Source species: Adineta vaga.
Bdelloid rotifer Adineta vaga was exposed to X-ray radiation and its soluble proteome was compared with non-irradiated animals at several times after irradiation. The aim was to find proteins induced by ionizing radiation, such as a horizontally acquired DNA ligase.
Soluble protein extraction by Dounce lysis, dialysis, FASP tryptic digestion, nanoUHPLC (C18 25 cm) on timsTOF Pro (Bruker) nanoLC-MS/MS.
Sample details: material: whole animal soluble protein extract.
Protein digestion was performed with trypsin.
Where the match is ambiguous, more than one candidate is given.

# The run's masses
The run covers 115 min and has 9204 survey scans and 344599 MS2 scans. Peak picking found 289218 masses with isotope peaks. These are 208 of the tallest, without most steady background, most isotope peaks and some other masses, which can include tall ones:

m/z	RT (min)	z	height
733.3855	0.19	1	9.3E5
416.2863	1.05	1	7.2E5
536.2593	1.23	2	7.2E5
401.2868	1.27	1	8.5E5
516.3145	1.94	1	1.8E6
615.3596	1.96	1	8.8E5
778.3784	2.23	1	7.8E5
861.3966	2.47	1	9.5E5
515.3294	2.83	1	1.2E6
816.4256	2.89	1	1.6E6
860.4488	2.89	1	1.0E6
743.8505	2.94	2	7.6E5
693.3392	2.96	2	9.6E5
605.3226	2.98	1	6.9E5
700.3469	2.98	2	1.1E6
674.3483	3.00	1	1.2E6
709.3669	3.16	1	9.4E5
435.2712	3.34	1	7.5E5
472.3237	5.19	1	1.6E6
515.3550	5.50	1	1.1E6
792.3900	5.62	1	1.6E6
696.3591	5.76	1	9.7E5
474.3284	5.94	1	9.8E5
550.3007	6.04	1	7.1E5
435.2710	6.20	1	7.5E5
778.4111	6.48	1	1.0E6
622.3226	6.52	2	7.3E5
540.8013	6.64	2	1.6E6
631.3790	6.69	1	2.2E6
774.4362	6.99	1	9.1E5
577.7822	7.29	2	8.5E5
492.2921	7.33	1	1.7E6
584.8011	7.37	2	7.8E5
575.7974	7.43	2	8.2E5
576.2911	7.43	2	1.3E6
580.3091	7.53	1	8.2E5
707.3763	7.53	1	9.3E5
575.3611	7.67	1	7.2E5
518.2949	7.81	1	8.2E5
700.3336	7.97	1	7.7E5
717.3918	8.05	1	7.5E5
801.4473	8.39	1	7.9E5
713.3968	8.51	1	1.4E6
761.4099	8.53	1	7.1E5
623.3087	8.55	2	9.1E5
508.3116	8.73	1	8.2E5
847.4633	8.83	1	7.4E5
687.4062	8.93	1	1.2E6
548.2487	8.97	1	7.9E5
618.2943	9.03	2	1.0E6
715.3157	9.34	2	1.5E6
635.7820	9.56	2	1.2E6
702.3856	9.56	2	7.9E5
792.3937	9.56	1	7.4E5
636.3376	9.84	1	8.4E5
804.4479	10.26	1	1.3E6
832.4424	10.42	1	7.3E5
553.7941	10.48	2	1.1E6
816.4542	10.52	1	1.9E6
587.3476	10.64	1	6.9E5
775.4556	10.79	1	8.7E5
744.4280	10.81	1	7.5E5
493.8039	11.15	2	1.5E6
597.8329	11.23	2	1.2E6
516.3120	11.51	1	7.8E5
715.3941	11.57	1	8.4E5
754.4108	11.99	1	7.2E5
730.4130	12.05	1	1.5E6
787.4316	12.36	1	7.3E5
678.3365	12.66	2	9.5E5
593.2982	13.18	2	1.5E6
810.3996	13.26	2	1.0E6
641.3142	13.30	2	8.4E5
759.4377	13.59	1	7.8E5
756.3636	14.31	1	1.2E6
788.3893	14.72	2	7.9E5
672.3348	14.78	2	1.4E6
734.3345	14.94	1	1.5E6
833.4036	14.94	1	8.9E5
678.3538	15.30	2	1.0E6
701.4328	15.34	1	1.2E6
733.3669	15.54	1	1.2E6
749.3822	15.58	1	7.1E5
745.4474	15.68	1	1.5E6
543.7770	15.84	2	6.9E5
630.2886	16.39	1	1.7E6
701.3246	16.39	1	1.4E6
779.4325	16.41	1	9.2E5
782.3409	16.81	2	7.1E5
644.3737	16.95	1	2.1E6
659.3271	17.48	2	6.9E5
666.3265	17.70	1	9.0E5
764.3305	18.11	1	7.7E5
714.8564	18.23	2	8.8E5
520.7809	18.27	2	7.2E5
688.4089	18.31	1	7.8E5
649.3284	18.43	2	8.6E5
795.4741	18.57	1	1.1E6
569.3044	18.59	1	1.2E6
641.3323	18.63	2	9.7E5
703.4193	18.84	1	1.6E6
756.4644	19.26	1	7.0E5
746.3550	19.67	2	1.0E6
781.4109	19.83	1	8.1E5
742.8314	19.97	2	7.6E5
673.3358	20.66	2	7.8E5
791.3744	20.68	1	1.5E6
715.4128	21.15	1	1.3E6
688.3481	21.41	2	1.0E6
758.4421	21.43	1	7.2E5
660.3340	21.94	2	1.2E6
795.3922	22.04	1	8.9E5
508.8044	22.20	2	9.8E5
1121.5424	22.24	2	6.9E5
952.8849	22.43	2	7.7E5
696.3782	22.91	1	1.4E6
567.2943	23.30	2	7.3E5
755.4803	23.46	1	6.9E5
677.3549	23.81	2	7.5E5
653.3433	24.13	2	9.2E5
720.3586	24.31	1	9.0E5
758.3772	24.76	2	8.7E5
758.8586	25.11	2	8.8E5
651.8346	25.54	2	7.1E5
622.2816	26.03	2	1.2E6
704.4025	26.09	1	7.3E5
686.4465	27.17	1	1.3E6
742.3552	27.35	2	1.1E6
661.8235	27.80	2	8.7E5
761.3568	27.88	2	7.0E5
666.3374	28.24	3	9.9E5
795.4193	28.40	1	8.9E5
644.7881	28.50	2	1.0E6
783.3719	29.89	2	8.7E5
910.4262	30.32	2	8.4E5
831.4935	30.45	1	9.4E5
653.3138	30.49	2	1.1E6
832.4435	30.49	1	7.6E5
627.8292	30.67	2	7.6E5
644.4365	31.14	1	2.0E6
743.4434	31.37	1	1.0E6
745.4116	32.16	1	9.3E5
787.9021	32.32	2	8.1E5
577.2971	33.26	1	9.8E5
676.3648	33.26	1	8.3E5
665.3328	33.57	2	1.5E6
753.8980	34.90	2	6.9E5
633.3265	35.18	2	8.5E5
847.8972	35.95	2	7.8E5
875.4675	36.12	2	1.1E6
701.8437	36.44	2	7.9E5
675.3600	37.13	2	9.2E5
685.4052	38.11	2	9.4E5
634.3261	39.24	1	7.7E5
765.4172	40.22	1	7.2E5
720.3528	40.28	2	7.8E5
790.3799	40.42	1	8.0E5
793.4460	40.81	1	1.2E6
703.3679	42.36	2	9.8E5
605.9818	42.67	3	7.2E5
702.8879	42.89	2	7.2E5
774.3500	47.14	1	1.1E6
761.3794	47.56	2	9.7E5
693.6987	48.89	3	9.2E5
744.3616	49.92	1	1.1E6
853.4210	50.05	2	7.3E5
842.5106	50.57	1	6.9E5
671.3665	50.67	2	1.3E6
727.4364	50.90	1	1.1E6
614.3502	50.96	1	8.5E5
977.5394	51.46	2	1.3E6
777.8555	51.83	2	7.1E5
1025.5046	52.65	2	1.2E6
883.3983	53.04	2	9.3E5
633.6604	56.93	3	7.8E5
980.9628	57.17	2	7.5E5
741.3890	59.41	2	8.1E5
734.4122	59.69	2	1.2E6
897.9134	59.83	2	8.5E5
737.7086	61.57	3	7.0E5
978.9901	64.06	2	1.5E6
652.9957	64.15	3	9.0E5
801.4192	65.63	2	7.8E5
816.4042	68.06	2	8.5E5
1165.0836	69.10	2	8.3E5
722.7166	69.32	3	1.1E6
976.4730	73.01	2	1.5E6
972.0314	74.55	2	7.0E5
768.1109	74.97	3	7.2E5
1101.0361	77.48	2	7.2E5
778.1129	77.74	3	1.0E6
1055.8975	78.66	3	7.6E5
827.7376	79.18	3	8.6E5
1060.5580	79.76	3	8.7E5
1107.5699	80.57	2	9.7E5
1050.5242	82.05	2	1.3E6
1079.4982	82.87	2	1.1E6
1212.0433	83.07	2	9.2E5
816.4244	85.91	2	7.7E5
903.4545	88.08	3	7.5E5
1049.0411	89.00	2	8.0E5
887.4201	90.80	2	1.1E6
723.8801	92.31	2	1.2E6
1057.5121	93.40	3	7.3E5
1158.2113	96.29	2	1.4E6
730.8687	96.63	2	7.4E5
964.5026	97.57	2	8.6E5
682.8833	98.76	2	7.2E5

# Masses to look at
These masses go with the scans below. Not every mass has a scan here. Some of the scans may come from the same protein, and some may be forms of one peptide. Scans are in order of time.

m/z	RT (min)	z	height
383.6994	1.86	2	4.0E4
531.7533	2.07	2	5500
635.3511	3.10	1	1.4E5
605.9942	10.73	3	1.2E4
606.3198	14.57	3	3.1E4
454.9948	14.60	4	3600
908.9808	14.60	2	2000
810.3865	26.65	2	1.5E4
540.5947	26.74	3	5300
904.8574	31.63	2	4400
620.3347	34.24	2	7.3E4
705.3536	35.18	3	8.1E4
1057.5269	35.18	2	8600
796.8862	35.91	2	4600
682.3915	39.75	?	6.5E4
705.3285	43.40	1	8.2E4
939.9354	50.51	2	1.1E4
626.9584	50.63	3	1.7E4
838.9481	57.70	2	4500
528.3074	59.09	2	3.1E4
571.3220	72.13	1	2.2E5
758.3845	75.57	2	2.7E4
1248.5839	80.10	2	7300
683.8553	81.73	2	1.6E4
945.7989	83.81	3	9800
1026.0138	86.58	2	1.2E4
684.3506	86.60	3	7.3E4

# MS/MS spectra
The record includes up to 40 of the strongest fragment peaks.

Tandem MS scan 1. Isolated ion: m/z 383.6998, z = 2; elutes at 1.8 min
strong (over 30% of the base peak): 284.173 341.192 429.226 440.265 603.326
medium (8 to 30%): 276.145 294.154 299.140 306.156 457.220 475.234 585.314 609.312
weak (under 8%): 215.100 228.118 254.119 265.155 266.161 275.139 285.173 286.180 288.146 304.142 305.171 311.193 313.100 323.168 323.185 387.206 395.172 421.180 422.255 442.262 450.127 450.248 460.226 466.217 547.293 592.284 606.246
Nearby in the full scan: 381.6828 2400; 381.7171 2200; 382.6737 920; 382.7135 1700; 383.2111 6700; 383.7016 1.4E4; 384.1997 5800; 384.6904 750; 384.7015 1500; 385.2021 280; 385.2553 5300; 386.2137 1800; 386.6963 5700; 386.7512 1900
Leading candidate: unidentified

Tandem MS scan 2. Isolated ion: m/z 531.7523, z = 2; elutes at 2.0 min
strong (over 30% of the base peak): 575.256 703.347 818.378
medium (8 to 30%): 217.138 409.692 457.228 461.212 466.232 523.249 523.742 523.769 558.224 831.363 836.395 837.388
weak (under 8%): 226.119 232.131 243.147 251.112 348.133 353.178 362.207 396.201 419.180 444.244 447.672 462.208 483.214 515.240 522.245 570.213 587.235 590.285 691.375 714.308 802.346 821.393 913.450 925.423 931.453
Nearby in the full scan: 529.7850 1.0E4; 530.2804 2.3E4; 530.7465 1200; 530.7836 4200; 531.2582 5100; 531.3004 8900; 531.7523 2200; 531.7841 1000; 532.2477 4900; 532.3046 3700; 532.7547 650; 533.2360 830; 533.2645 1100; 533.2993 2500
Leading candidate: MLDKNNDGR (very strong)
Protein: EF-hand domain-containing protein (EDS130_LOCUS11996, A0A815RTI3, Adineta ricciae)
What each peak is: y4 at 461.212, y5 +N at 575.256, y6 +K at 703.347, y7 +D at 818.378, y7²⁺ at 409.692, y8 +L at 931.453, y8²⁺ at 466.232, b7 at 831.363, y5-NH3 at 558.224, y8-H2O at 913.450, y8-H2O²⁺ at 457.228, a2 at 217.138, precursor-NH3²⁺ at 523.249, int. KN at 243.147

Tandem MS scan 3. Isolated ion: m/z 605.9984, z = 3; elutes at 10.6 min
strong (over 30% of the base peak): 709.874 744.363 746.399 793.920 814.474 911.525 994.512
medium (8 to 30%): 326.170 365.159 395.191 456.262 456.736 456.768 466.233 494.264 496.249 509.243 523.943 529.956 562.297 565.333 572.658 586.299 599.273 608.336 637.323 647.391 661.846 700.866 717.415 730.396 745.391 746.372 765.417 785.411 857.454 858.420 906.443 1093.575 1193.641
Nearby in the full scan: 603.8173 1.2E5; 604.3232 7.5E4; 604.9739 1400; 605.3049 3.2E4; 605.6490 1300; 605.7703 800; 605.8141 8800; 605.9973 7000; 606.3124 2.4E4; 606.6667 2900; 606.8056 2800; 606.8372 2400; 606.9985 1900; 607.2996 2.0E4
Leading candidate: TKPAPEVVHITNGHSTK (strong)
Protein: RCC1-like domain-containing protein (QVE165_LOCUS8504, A0A813YDE7, Adineta steineri)
What each peak is: y7 at 744.363, y8 +I at 857.454, y9 +H at 994.512, y10 +V at 1093.575, y13²⁺ +PEV at 709.874, y14²⁺ +A at 745.391, y15²⁺ +P at 793.920, y13-H2O²⁺ at 700.866, y15-NH3²⁺ at 785.411, int. PEV at 326.170, int. PAPE at 395.191, int. PAPEV at 494.264, int. PEVVH at 562.297

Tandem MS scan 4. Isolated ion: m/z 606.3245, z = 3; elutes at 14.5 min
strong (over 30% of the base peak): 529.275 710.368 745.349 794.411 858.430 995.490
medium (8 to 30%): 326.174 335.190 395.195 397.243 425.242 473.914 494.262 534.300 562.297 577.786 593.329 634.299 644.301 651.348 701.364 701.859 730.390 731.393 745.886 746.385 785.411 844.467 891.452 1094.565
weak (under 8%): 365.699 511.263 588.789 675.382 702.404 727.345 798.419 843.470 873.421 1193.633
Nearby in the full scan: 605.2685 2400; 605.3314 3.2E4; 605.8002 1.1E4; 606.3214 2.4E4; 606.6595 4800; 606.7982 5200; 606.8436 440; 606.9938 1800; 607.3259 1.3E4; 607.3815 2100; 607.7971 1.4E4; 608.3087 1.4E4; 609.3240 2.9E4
Against scan 3, this peptide measures about 0.98 Da heavier. Shifted by that mass, divided by the ion's charge: that scan's y7 to 745.349, y8 to 858.430, y9 to 995.490, y10 to 1094.565, y13²⁺ to 710.368.
Leading candidate: TKPAPEVVHITN(+0.98)GHSTK (very strong)
Protein: RCC1-like domain-containing protein (QVE165_LOCUS8504, A0A813YDE7, Adineta steineri)
What each peak is: y3 +STK at 335.190, y5 +GH at 529.275, y6 +N(+0.98) at 644.301, y7 +T at 745.349, y8 +I at 858.430, y9 +H at 995.490, y10 +V at 1094.565, y11 +V at 1193.633, y13²⁺ +PE at 710.368, y14²⁺ +A at 745.886, y15²⁺ +P at 794.411, b15²⁺ at 785.411, y5-H2O at 511.263, y7-H2O at 727.345, y13-H2O²⁺ at 701.364, y13-NH3²⁺ at 701.859, int. PEV at 326.174, int. PAPE at 395.195, int. PEVV at 425.242, int. PAPEV at 494.262, int. PEVVH at 562.297, int. PAPEVV at 593.329, int. PEVVHI at 675.382, y14²⁺ iso1 at 746.385

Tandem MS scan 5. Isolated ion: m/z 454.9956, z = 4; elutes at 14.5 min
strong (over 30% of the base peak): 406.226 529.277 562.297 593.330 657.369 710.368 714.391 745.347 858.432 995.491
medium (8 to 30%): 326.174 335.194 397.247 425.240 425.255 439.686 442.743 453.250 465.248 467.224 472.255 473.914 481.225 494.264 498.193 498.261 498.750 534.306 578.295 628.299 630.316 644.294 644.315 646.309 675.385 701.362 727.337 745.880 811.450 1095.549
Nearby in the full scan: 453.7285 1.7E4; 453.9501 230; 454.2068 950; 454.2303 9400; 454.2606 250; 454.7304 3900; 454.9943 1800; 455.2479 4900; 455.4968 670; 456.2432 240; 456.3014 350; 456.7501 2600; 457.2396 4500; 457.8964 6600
The same neutral mass as scan 4, at another charge and at about the same time. The peaks in common include scan 4's y3, y5, y6, y7, y8, y9, y13²⁺ and y14²⁺.
Leading candidate: TKPAPEVVHITN(+0.98)GHSTK (very strong)
Protein: RCC1-like domain-containing protein (QVE165_LOCUS8504, A0A813YDE7, Adineta steineri)
What each peak is: y3 +STK at 335.194, y4 +H at 472.255, y5 +G at 529.277, y6 +N(+0.98) at 644.294, y7 +T at 745.347, y8 +I at 858.432, y9 +H at 995.491, y13²⁺ at 710.368, y13³⁺ at 473.914, y14²⁺ +A at 745.880, y7-H2O at 727.337, y13-H2O²⁺ at 701.362, int. PEV at 326.174, int. PEVV at 425.240, int. EVVH at 465.248, int. HITN(+0.98) at 467.224, int. PAPEV at 494.264, int. PEVVH at 562.297, int. PAPEVV at 593.330, int. PEVVHI at 675.385

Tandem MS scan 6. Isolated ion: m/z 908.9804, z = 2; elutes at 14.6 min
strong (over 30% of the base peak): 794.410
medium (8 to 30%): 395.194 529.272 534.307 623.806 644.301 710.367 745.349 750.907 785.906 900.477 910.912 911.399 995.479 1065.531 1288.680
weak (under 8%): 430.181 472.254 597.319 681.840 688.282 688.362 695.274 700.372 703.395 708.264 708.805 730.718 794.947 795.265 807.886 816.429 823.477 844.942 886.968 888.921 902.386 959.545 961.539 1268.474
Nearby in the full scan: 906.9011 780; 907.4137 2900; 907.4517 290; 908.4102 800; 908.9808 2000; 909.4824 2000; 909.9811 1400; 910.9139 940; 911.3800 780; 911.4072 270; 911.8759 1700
The same neutral mass as scan 4, at another charge and at about the same time. The peaks in common include scan 4's y5, y6, y7, y9, y13²⁺ and y15²⁺.
Leading candidate: TKPAPEVVHITN(+0.98)GHSTK (very strong)
Protein: RCC1-like domain-containing protein (QVE165_LOCUS8504, A0A813YDE7, Adineta steineri)
What each peak is: y4 at 472.254, y5 +G at 529.272, y6 +N(+0.98) at 644.301, y7 +T at 745.349, y9 +HI at 995.479, y11²⁺ +VV at 597.319, y13²⁺ +PE at 710.367, y15²⁺ +PA at 794.410, b9 at 959.545, b12 +ITN(+0.98) at 1288.680, y15-NH3²⁺ at 785.906, precursor-NH3²⁺ at 900.477, int. PAPE at 395.194

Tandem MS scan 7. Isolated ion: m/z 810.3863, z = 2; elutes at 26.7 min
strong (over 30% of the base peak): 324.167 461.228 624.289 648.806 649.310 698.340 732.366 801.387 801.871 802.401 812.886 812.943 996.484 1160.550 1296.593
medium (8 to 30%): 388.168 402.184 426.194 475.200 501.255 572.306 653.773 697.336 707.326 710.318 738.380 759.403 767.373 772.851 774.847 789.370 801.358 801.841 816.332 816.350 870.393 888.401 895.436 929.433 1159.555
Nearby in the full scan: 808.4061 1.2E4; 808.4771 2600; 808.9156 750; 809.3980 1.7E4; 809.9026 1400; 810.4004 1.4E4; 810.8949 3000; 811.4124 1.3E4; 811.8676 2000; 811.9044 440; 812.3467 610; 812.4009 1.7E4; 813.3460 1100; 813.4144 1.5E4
Leading candidate: SHVHYTYPMIESR (very strong)
Protein: Acyl carrier protein (EDS130_LOCUS13796, A0A814QK34, Adineta ricciae)
What each peak is: y6 at 732.366, y7 +Y at 895.436, y8 +T at 996.484, y9 +Y at 1159.555, y10²⁺ +H at 648.806, y11²⁺ +V at 698.340, b3 +SHV at 324.167, b4 +H at 461.228, b5 +Y at 624.289, b7 +TY at 888.401, b6-H2O at 707.326, b7-H2O at 870.393, precursor-H2O²⁺ at 801.387, precursor-NH3²⁺ at 801.871, y10²⁺ iso1 at 649.310, y9 iso1 at 1160.550

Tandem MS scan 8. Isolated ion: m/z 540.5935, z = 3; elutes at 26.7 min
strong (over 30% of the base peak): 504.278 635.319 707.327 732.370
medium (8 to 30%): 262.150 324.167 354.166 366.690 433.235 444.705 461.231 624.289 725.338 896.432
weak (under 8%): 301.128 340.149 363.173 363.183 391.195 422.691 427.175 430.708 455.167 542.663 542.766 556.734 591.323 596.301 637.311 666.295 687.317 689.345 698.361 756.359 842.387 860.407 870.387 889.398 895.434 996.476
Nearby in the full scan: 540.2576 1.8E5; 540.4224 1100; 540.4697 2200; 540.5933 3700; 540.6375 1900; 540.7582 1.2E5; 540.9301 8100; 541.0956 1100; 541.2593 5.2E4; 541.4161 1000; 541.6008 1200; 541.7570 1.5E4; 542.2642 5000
Same neutral mass as scan 7, in a different charge state and at about the same time. Recurring here: that scan's b3, b4, b5, y6, y7 and y8.
Leading candidate: SHVHYTYPMIESR (very strong)
Protein: Acyl carrier protein (EDS130_LOCUS13796, A0A814QK34, Adineta ricciae)
What each peak is: y2 +SR at 262.150, y3 +E at 391.195, y4 +I at 504.278, y5 +M at 635.319, y6 +P at 732.370, y6²⁺ at 366.690, y7 +Y at 895.434, y8 +T at 996.476, b3 +SHV at 324.167, b4 +H at 461.231, b5 +Y at 624.289, b6 +T at 725.338, b6²⁺ at 363.173, b7²⁺ +Y at 444.705, b6-H2O at 707.327, b6-H2O²⁺ at 354.166, b7-H2O at 870.387, a4 at 433.235, int. HY at 301.128

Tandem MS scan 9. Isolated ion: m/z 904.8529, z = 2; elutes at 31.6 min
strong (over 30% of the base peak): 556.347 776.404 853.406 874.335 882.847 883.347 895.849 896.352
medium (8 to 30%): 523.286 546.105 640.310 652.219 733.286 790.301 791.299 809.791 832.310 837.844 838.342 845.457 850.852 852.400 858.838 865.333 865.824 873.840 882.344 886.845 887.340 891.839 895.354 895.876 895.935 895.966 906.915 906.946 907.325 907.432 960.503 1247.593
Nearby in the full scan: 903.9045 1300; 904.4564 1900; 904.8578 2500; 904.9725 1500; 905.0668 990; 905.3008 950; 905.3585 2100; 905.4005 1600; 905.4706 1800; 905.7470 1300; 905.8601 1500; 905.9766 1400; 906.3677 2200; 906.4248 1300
Leading candidate: no reliable match

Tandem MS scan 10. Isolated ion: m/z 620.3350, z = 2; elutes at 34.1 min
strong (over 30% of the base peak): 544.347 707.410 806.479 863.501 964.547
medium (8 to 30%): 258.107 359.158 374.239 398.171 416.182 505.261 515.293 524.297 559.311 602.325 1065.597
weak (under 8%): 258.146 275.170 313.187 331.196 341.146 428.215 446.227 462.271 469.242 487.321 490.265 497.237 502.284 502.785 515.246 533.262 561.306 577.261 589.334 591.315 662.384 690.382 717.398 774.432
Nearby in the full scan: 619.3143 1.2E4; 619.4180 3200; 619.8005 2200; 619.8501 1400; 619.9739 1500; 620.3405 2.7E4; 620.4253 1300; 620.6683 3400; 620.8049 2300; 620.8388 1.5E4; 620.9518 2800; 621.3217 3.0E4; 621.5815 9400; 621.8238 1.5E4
Leading candidate: SSTTGVYGLVQK (very strong)
Protein: RCC1-like domain-containing protein (QVE165_LOCUS8504, A0A813YDE7, Adineta steineri)
What each peak is: y2 +QK at 275.170, y3 +V at 374.239, y4 +L at 487.321, y5 +G at 544.347, y6 +Y at 707.410, y7 +V at 806.479, y8 +G at 863.501, y9 +T at 964.547, y10 +T at 1065.597, b6 at 533.262, y2-NH3 at 258.146, y6-NH3 at 690.382, y10-H2O²⁺ at 524.297, b3-H2O at 258.107, b4-H2O at 359.158, b5-H2O at 416.182, b6-H2O at 515.246, a6 at 505.261

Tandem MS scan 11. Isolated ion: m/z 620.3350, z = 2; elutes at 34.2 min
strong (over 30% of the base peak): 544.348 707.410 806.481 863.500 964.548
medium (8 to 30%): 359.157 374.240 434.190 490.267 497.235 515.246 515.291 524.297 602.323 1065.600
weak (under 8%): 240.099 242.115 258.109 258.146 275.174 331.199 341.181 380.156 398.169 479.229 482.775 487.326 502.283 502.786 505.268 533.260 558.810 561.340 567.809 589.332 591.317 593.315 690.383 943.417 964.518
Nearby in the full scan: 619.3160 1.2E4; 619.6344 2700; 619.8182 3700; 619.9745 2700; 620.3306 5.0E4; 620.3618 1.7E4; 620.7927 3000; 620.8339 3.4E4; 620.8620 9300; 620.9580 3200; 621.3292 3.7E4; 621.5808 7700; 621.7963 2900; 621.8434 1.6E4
Same precursor as scan 10 and at about the same time. Recurring here: scan 10's y3, y4, y5, y6, y7, y8, y9 and y10.
Leading candidate: SSTTGVYGLVQK (very strong)
Protein: RCC1-like domain-containing protein (QVE165_LOCUS8504, A0A813YDE7, Adineta steineri)
What each peak is: y2 +QK at 275.174, y3 +V at 374.240, y4 +L at 487.326, y5 +G at 544.348, y6 +Y at 707.410, y7 +V at 806.481, y8 +G at 863.500, y9 +T at 964.548, y9²⁺ at 482.775, y10 +T at 1065.600, b5 at 434.190, b6 +V at 533.260, y2-NH3 at 258.146, y6-NH3 at 690.383, y10-H2O²⁺ at 524.297, y11-H2O²⁺ at 567.809, b3-H2O at 258.109, b4-H2O at 359.157, b6-H2O at 515.246

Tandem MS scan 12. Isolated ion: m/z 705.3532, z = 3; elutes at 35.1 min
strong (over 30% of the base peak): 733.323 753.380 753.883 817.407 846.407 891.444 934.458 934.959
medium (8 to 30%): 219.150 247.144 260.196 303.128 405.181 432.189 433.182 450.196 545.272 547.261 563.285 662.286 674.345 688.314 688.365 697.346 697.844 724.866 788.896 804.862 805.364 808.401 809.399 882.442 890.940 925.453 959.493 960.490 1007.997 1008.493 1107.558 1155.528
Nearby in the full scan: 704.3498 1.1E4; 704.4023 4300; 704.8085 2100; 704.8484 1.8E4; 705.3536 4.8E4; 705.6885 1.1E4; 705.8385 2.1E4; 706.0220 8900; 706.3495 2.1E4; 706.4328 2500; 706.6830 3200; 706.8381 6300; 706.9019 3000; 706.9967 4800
Leading candidate: no reliable match

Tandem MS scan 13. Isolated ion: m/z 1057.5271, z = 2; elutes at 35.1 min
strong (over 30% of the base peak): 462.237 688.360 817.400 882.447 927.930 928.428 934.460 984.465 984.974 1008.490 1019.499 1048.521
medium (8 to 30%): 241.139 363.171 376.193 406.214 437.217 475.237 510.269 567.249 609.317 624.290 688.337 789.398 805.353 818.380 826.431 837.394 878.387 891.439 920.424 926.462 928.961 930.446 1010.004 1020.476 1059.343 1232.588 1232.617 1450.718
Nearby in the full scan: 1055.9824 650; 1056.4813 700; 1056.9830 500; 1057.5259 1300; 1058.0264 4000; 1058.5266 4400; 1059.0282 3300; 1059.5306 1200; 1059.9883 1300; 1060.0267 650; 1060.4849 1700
Leading candidate: no confident match

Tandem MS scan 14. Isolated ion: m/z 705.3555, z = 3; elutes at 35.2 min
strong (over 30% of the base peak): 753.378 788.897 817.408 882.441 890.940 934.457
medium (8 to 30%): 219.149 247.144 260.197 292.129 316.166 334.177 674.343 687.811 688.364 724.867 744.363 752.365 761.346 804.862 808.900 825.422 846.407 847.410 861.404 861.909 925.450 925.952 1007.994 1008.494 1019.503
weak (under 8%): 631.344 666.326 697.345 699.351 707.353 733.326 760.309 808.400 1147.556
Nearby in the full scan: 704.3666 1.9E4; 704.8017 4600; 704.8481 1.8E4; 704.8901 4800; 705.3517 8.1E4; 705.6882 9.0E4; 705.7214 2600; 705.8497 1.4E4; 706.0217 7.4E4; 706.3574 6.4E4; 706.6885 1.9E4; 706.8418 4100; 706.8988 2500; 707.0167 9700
Leading candidate: not identified

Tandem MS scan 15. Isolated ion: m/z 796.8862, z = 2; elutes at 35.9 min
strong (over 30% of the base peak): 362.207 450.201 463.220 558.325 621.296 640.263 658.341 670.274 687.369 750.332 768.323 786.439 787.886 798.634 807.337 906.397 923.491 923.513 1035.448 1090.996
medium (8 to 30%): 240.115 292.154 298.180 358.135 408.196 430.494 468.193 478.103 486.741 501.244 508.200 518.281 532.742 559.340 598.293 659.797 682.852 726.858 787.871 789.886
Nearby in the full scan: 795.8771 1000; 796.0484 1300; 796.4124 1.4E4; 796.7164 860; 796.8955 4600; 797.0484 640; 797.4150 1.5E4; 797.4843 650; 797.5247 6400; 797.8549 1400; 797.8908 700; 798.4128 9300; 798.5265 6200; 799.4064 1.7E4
Leading candidate: YDVYEHVEPVSAGK (strong)
Protein: Acyl carrier protein (EDS130_LOCUS13796, A0A814QK34, Adineta ricciae)
What each peak is: y4 at 362.207, y6 +PV at 558.325, y7 +E at 687.369, y8 +V at 786.439, y9 +H at 923.491, b5 at 670.274, b6 +H at 807.337, b7 +V at 906.397, b8 +E at 1035.448, b11²⁺ +PVS at 659.797, precursor-H2O²⁺ at 787.871

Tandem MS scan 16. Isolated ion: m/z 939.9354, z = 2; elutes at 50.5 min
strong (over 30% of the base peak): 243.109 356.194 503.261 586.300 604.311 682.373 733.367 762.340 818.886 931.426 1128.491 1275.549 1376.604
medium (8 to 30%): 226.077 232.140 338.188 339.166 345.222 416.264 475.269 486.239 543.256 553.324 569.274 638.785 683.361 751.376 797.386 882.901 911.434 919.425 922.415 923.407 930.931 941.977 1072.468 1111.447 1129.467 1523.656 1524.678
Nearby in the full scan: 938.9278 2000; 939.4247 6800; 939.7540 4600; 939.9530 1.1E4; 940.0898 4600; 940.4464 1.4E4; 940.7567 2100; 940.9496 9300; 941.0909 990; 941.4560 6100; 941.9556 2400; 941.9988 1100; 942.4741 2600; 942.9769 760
Leading candidate: NQIFTFGC(+57.02)NDEHALGR (very strong)
Protein: RCC1-like domain-containing protein (QVE165_LOCUS8504, A0A813YDE7, Adineta steineri)
What each peak is: y2 +GR at 232.140, y3 +L at 345.222, y4 +A at 416.264, y5 +H at 553.324, y6 +E at 682.373, y7 +D at 797.386, y8 +N at 911.434, y10 +GC(+57.02) at 1128.491, y11 +F at 1275.549, y12 +T at 1376.604, y13 +F at 1523.656, y13²⁺ at 762.340, y14²⁺ +I at 818.886, y15²⁺ +Q at 882.901, b2 +NQ at 243.109, b3 +I at 356.194, b4 +F at 503.261, b5 +T at 604.311, b6 +F at 751.376, y10-NH3 at 1111.447, b3-H2O at 338.188, b3-NH3 at 339.166, b4-NH3 at 486.239, b5-H2O at 586.300, b6-H2O at 733.367, a4 at 475.269, precursor-H2O²⁺ at 930.931, precursor-NH3²⁺ at 931.426

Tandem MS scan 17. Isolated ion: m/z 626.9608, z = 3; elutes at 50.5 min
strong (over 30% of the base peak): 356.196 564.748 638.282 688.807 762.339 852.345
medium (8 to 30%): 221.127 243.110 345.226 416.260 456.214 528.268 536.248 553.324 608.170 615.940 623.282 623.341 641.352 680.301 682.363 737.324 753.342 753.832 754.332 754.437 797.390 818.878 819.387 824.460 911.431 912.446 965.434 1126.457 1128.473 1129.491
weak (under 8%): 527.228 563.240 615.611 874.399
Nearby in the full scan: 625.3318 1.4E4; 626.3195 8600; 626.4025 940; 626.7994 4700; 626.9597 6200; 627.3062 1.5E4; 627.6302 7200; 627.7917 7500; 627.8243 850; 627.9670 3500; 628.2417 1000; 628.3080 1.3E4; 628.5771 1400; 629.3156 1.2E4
The same neutral mass as scan 16, in a different charge state and at about the same time. Shared peaks include that scan's y4, y5, y6, y7, y8, y10, y13²⁺ and y14²⁺.
Leading candidate: NQIFTFGC(+57.02)NDEHALGR (very strong)
Protein: RCC1-like domain-containing protein (QVE165_LOCUS8504, A0A813YDE7, Adineta steineri)
What each peak is: y3 +LGR at 345.226, y4 +A at 416.260, y5 +H at 553.324, y6 +E at 682.363, y7 +D at 797.390, y8 +N at 911.431, y8²⁺ at 456.214, y10 +GC(+57.02) at 1128.473, y10²⁺ at 564.748, y11²⁺ +F at 638.282, y12²⁺ +T at 688.807, y13²⁺ +F at 762.339, y14²⁺ +I at 818.878, b2 +NQ at 243.110, b3 +I at 356.196, y9-H2O²⁺ at 527.228, y12-NH3²⁺ at 680.301, y13-H2O²⁺ at 753.342, y13-NH3²⁺ at 753.832, y15-NH3²⁺ at 874.399, y13-NH3²⁺ iso1 at 754.332, y14²⁺ iso1 at 819.387

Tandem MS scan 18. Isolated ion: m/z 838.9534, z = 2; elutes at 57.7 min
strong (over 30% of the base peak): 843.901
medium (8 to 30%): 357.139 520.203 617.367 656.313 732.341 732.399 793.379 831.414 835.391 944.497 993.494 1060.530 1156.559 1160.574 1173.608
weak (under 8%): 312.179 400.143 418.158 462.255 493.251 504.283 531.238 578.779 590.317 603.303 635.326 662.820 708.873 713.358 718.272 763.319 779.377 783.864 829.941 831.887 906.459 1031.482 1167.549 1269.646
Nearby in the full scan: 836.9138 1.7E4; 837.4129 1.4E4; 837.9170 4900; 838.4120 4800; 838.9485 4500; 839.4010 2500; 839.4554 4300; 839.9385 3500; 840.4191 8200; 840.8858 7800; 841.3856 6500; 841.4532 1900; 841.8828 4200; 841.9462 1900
Leading candidate: LFDKIDGNALQLDSK (strong)
Protein: Acyl carrier protein (EDS130_LOCUS13796, A0A814QK34, Adineta ricciae)
What each peak is: y4 at 462.255, y5 +Q at 590.317, y10 at 1060.530, y11 +I at 1173.608, y13²⁺ +DK at 708.873, b4 at 504.283, b5 +I at 617.367, b6 +D at 732.399, precursor-H2O²⁺ at 829.941

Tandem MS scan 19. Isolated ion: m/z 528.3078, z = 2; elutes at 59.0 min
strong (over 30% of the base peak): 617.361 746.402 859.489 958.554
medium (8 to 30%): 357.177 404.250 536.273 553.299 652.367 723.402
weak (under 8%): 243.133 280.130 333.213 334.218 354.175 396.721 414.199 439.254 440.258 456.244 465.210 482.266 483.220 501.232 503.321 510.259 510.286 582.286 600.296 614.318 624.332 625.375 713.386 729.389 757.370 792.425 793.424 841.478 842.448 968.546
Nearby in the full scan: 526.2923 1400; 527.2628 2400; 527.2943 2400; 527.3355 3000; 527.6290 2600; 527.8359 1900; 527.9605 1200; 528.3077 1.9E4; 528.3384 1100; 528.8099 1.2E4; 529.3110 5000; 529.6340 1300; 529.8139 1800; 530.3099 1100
Leading candidate: PVLENIVGSK (weak); or PVLENVIGSK (weak)
The peaks leave doubt about the order of one residue pair.
Protein: Uncharacterized protein (BJG266_LOCUS8355, A0A813WFL7, Adineta steineri), if the peptide is right
What each peak is (best match): y5 at 503.321, y6 +N at 617.361, y7 +E at 746.402, y8 +L at 859.489, y9 +V at 958.554, b4 at 439.254, b5 +N at 553.299, y8-H2O at 841.478, b5-NH3 at 536.273, int. LE at 243.133, int. LEN at 357.177, int. VLEN at 456.244

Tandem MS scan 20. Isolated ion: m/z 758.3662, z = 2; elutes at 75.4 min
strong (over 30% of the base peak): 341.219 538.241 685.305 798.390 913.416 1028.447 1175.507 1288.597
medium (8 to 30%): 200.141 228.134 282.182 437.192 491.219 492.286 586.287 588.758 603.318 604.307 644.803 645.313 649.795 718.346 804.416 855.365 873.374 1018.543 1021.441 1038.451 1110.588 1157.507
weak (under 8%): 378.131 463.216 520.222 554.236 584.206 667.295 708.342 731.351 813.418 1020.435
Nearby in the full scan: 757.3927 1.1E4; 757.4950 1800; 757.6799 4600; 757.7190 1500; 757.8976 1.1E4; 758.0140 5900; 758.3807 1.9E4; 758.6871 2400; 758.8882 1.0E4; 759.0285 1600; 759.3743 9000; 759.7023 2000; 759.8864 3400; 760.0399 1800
Leading candidate: NLLFDDIFTGSHH (very strong)
Protein: RCC1-like domain-containing protein (QVE165_LOCUS8504, A0A813YDE7, Adineta steineri)
What each peak is: y4 at 437.192, y5 +T at 538.241, y6 +F at 685.305, y7 +I at 798.390, y8 +D at 913.416, y9 +D at 1028.447, y10 +F at 1175.507, y11 +L at 1288.597, y11²⁺ at 644.803, b2 +NL at 228.134, b3 +L at 341.219, b5 +FD at 603.318, b6 +D at 718.346, y5-H2O at 520.222, y6-H2O at 667.295, y10-H2O at 1157.507, b5-NH3 at 586.287, b7-H2O at 813.418, a2 at 200.141, int. FDD at 378.131

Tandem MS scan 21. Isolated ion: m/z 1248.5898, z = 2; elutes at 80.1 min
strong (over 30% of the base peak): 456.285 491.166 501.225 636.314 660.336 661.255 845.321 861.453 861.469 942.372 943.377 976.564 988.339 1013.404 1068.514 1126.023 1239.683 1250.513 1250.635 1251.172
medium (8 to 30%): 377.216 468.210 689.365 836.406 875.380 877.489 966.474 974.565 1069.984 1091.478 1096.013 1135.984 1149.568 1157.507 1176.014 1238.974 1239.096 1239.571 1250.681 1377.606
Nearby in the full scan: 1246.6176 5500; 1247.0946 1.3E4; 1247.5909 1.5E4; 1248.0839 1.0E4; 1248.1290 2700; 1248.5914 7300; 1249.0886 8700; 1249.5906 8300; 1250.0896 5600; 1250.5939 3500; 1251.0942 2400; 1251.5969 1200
Leading candidate: unidentified

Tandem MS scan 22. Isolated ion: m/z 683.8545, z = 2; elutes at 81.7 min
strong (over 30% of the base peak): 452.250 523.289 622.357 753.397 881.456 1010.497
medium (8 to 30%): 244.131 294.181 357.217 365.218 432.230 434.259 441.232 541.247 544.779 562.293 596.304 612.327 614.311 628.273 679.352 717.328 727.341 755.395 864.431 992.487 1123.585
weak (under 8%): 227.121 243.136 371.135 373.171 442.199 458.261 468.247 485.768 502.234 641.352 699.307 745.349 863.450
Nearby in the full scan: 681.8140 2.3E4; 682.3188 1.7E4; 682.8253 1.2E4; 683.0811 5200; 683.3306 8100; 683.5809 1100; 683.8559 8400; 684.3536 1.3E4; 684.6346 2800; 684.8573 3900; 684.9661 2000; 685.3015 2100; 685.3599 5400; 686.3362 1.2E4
Leading candidate: GSVLEQMVASAFK (very strong)
Protein: Uncharacterized protein (EDS130_LOCUS918, A0A815DKR1, Adineta ricciae)
What each peak is: y2 +FK at 294.181, y3 +A at 365.218, y4 +S at 452.250, y5 +A at 523.289, y6 +V at 622.357, y7 +M at 753.397, y8 +Q at 881.456, y8²⁺ at 441.232, y9 +E at 1010.497, y10 +L at 1123.585, y10²⁺ at 562.293, b3 +GSV at 244.131, b4 +L at 357.217, b6 +EQ at 614.311, b7 +M at 745.349, y8-H2O at 863.450, y8-NH3 at 864.431, y8-H2O²⁺ at 432.230, y9-H2O at 992.487, b5-H2O at 468.247, b6-H2O at 596.304, b7-H2O at 727.341, int. LE at 243.136, int. LEQM at 502.234

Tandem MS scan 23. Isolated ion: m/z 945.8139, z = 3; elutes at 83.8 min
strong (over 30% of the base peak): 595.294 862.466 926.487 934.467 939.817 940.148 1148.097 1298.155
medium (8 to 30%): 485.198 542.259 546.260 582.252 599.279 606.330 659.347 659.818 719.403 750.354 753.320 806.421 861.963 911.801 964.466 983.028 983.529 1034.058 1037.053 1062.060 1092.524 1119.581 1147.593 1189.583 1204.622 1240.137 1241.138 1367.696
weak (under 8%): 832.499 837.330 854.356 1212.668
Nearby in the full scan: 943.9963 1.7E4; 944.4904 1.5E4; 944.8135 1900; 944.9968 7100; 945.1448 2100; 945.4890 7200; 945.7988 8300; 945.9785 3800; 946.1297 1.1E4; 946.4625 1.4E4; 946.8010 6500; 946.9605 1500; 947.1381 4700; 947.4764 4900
Leading candidate: QLDANGNGTIEPSDLVHANGILTNLMK (strong)
Protein: EF-hand domain-containing protein (EDS130_LOCUS11996, A0A815RTI3, Adineta ricciae)
What each peak is: y5 at 606.330, y7 +IL at 832.499, y16²⁺ at 861.963, y17²⁺ +E at 926.487, y18²⁺ +I at 983.028, y20²⁺ +GT at 1062.060, y22²⁺ +GN at 1147.593, y23²⁺ +N at 1204.622, y24²⁺ +A at 1240.137, b5 at 542.259, b6 +G at 599.279, b6-NH3 at 582.252, b8-NH3 at 753.320, precursor-H2O³⁺ at 939.817, precursor-NH3³⁺ at 940.148, y18²⁺ iso1 at 983.529, y22²⁺ iso1 at 1148.097

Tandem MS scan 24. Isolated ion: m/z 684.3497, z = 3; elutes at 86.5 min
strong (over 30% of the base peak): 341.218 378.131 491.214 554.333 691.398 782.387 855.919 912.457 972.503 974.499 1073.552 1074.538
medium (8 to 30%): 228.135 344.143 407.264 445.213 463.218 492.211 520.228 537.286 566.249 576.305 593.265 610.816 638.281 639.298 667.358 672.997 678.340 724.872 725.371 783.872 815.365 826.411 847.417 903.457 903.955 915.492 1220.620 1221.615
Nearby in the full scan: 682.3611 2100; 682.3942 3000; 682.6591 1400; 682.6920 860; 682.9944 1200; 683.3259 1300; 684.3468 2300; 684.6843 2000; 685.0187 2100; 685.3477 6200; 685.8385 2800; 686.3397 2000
Relative to scan 20, the neutral mass is about 535.31 Da heavier. Shared peaks include scan 20's b2 and b3. Moved by the same mass, divided by the ion's charge: that scan's y4 to 972.503 (y8 here), y5 to 1073.552 (y9 here), y6 to 1220.620 (y10 here), y11²⁺ to 912.457 (y15²⁺ here).
Leading candidate: NLLFDDIFTGSHHFFLK (very strong)
Protein: RCC1-like domain-containing protein (QVE165_LOCUS8504, A0A813YDE7, Adineta steineri)
What each peak is: y3 +FLK at 407.264, y4 +F at 554.333, y5 +H at 691.398, y7 +SH at 915.492, y8 +G at 972.503, y9 +T at 1073.552, y9²⁺ at 537.286, y10 +F at 1220.620, y10²⁺ at 610.816, y11²⁺ +I at 667.358, y12²⁺ +D at 724.872, y13²⁺ +D at 782.387, y14²⁺ +F at 855.919, y15²⁺ +L at 912.457, b2 +NL at 228.135, b3 +L at 341.218, y14-NH3²⁺ at 847.417, y15-H2O²⁺ at 903.457, y15-NH3²⁺ at 903.955, precursor-H2O³⁺ at 678.340, int. DDI at 344.143, int. FDD at 378.131, int. LFDD at 491.214, y12²⁺ iso1 at 725.371, y10 iso1 at 1221.615

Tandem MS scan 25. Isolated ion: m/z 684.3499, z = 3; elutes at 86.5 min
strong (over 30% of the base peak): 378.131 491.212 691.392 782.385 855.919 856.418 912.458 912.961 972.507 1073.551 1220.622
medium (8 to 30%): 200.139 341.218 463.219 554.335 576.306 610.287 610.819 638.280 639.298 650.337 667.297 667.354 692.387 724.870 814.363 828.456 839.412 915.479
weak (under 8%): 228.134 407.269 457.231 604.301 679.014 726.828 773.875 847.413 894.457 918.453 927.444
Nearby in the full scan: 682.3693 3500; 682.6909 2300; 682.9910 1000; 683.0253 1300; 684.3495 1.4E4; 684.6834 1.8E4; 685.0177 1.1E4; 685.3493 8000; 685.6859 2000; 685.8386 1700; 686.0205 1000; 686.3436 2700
The same precursor as scan 24 and at about the same time. Recurring here: scan 24's y9, y10, y10²⁺, y11²⁺, y12²⁺, y13²⁺, y14²⁺ and y15²⁺.
Leading candidate: NLLFDDIFTGSHHFFLK (very strong)
Protein: RCC1-like domain-containing protein (QVE165_LOCUS8504, A0A813YDE7, Adineta steineri)
What each peak is: y3 +FLK at 407.269, y4 +F at 554.335, y5 +H at 691.392, y6 +H at 828.456, y7 +S at 915.479, y8 +G at 972.507, y9 +T at 1073.551, y10 +F at 1220.622, y10²⁺ at 610.819, y11²⁺ +I at 667.354, y12²⁺ +D at 724.870, y13²⁺ +D at 782.385, y14²⁺ +F at 855.919, y15²⁺ +L at 912.458, b2 +NL at 228.134, b3 +L at 341.218, y13-NH3²⁺ at 773.875, y14-NH3²⁺ at 847.413, a2 at 200.139, int. FDD at 378.131, int. LFDD at 491.212, y14²⁺ iso1 at 856.418, y15²⁺ iso1 at 912.961

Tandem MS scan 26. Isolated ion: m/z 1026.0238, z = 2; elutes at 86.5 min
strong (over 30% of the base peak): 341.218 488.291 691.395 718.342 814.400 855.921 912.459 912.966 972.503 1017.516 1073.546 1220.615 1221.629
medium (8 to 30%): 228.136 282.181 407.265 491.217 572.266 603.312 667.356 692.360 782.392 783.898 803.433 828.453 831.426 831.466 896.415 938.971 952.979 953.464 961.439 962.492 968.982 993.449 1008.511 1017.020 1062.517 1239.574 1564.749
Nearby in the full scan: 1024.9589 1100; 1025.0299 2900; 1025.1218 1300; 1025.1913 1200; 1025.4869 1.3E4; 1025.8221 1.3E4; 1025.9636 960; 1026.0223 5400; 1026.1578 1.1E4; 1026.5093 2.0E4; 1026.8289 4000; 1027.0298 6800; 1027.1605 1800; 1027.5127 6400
Same neutral mass as scan 25, at another charge and at about the same time. The peaks in common include that scan's y6, y8, y9, y10, y11²⁺, y13²⁺, y14²⁺ and y15²⁺.
Leading candidate: NLLFDDIFTGSHHFFLK (very strong)
Protein: RCC1-like domain-containing protein (QVE165_LOCUS8504, A0A813YDE7, Adineta steineri)
What each peak is: y3 +FLK at 407.265, y5 +HF at 691.395, y6 +H at 828.453, y8 +GS at 972.503, y9 +T at 1073.546, y10 +F at 1220.615, y11²⁺ +I at 667.356, y13²⁺ +DD at 782.392, y14²⁺ +F at 855.921, y15²⁺ +L at 912.459, y16²⁺ +L at 968.982, b2 +NL at 228.136, b3 +L at 341.218, b4 +F at 488.291, b5 +D at 603.312, b6 +D at 718.342, b7 +I at 831.426, b15²⁺ at 896.415, b16²⁺ +L at 952.979, b7-NH3 at 814.400, b9-NH3 at 1062.517, a7 at 803.433, precursor-H2O²⁺ at 1017.020, precursor-NH3²⁺ at 1017.516, int. LFDD at 491.217, y15²⁺ iso1 at 912.966

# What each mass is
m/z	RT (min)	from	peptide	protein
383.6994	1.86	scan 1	unknown	-
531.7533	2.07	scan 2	MLDKNNDGR	EF-hand domain-containing protein (A0A815RTI3)
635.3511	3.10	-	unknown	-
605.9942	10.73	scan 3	TKPAPEVVHITNGHSTK	RCC1-like domain-containing protein (A0A813YDE7)
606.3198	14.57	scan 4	TKPAPEVVHITN(+0.98)GHSTK	RCC1-like domain-containing protein (A0A813YDE7)
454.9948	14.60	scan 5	TKPAPEVVHITN(+0.98)GHSTK	RCC1-like domain-containing protein (A0A813YDE7)
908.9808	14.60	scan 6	TKPAPEVVHITN(+0.98)GHSTK	RCC1-like domain-containing protein (A0A813YDE7)
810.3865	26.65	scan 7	SHVHYTYPMIESR	Acyl carrier protein (A0A814QK34)
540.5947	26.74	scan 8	SHVHYTYPMIESR	Acyl carrier protein (A0A814QK34)
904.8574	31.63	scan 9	unknown	-
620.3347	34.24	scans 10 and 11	SSTTGVYGLVQK	RCC1-like domain-containing protein (A0A813YDE7)
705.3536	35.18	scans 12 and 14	unknown	-
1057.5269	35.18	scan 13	unknown	-
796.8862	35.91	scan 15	YDVYEHVEPVSAGK	Acyl carrier protein (A0A814QK34)
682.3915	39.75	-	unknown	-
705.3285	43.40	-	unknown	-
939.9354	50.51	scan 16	NQIFTFGC(+57.02)NDEHALGR	RCC1-like domain-containing protein (A0A813YDE7)
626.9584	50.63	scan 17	NQIFTFGC(+57.02)NDEHALGR	RCC1-like domain-containing protein (A0A813YDE7)
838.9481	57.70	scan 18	LFDKIDGNALQLDSK	Acyl carrier protein (A0A814QK34)
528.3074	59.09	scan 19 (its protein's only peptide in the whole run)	PVLENIVGSK (only a guess)	Uncharacterized protein (A0A813WFL7), if the peptide is right (rests on one peptide)
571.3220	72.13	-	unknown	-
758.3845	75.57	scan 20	NLLFDDIFTGSHH	RCC1-like domain-containing protein (A0A813YDE7)
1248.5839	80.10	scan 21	unknown	-
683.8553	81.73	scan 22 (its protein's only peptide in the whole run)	GSVLEQMVASAFK	Uncharacterized protein (A0A815DKR1) (rests on one peptide)
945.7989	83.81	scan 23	QLDANGNGTIEPSDLVHANGILTNLMK	EF-hand domain-containing protein (A0A815RTI3)
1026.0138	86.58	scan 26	NLLFDDIFTGSHHFFLK	RCC1-like domain-containing protein (A0A813YDE7)
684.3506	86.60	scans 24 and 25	NLLFDDIFTGSHHFFLK	RCC1-like domain-containing protein (A0A813YDE7)

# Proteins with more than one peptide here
- Scans 2 and 23: 2 peptides of EF-hand domain-containing protein (EDS130_LOCUS11996, A0A815RTI3, Adineta ricciae). These scans cover residues 33-41 and 71-97 of its 104 residues.
- Scans 3, 4, 5, 6, 10, 11, 16, 17, 20, 24, 25 and 26: 5 peptides of RCC1-like domain-containing protein (QVE165_LOCUS8504, A0A813YDE7, Adineta steineri). These scans cover residues 50-66, 144-159, 216-227 and 309-325 of its 492 residues.
- Scans 7, 8, 15 and 18: 3 peptides of Acyl carrier protein (EDS130_LOCUS13796, A0A814QK34, Adineta ricciae). These scans cover residues 56-68, 75-89 and 138-151 of its 167 residues.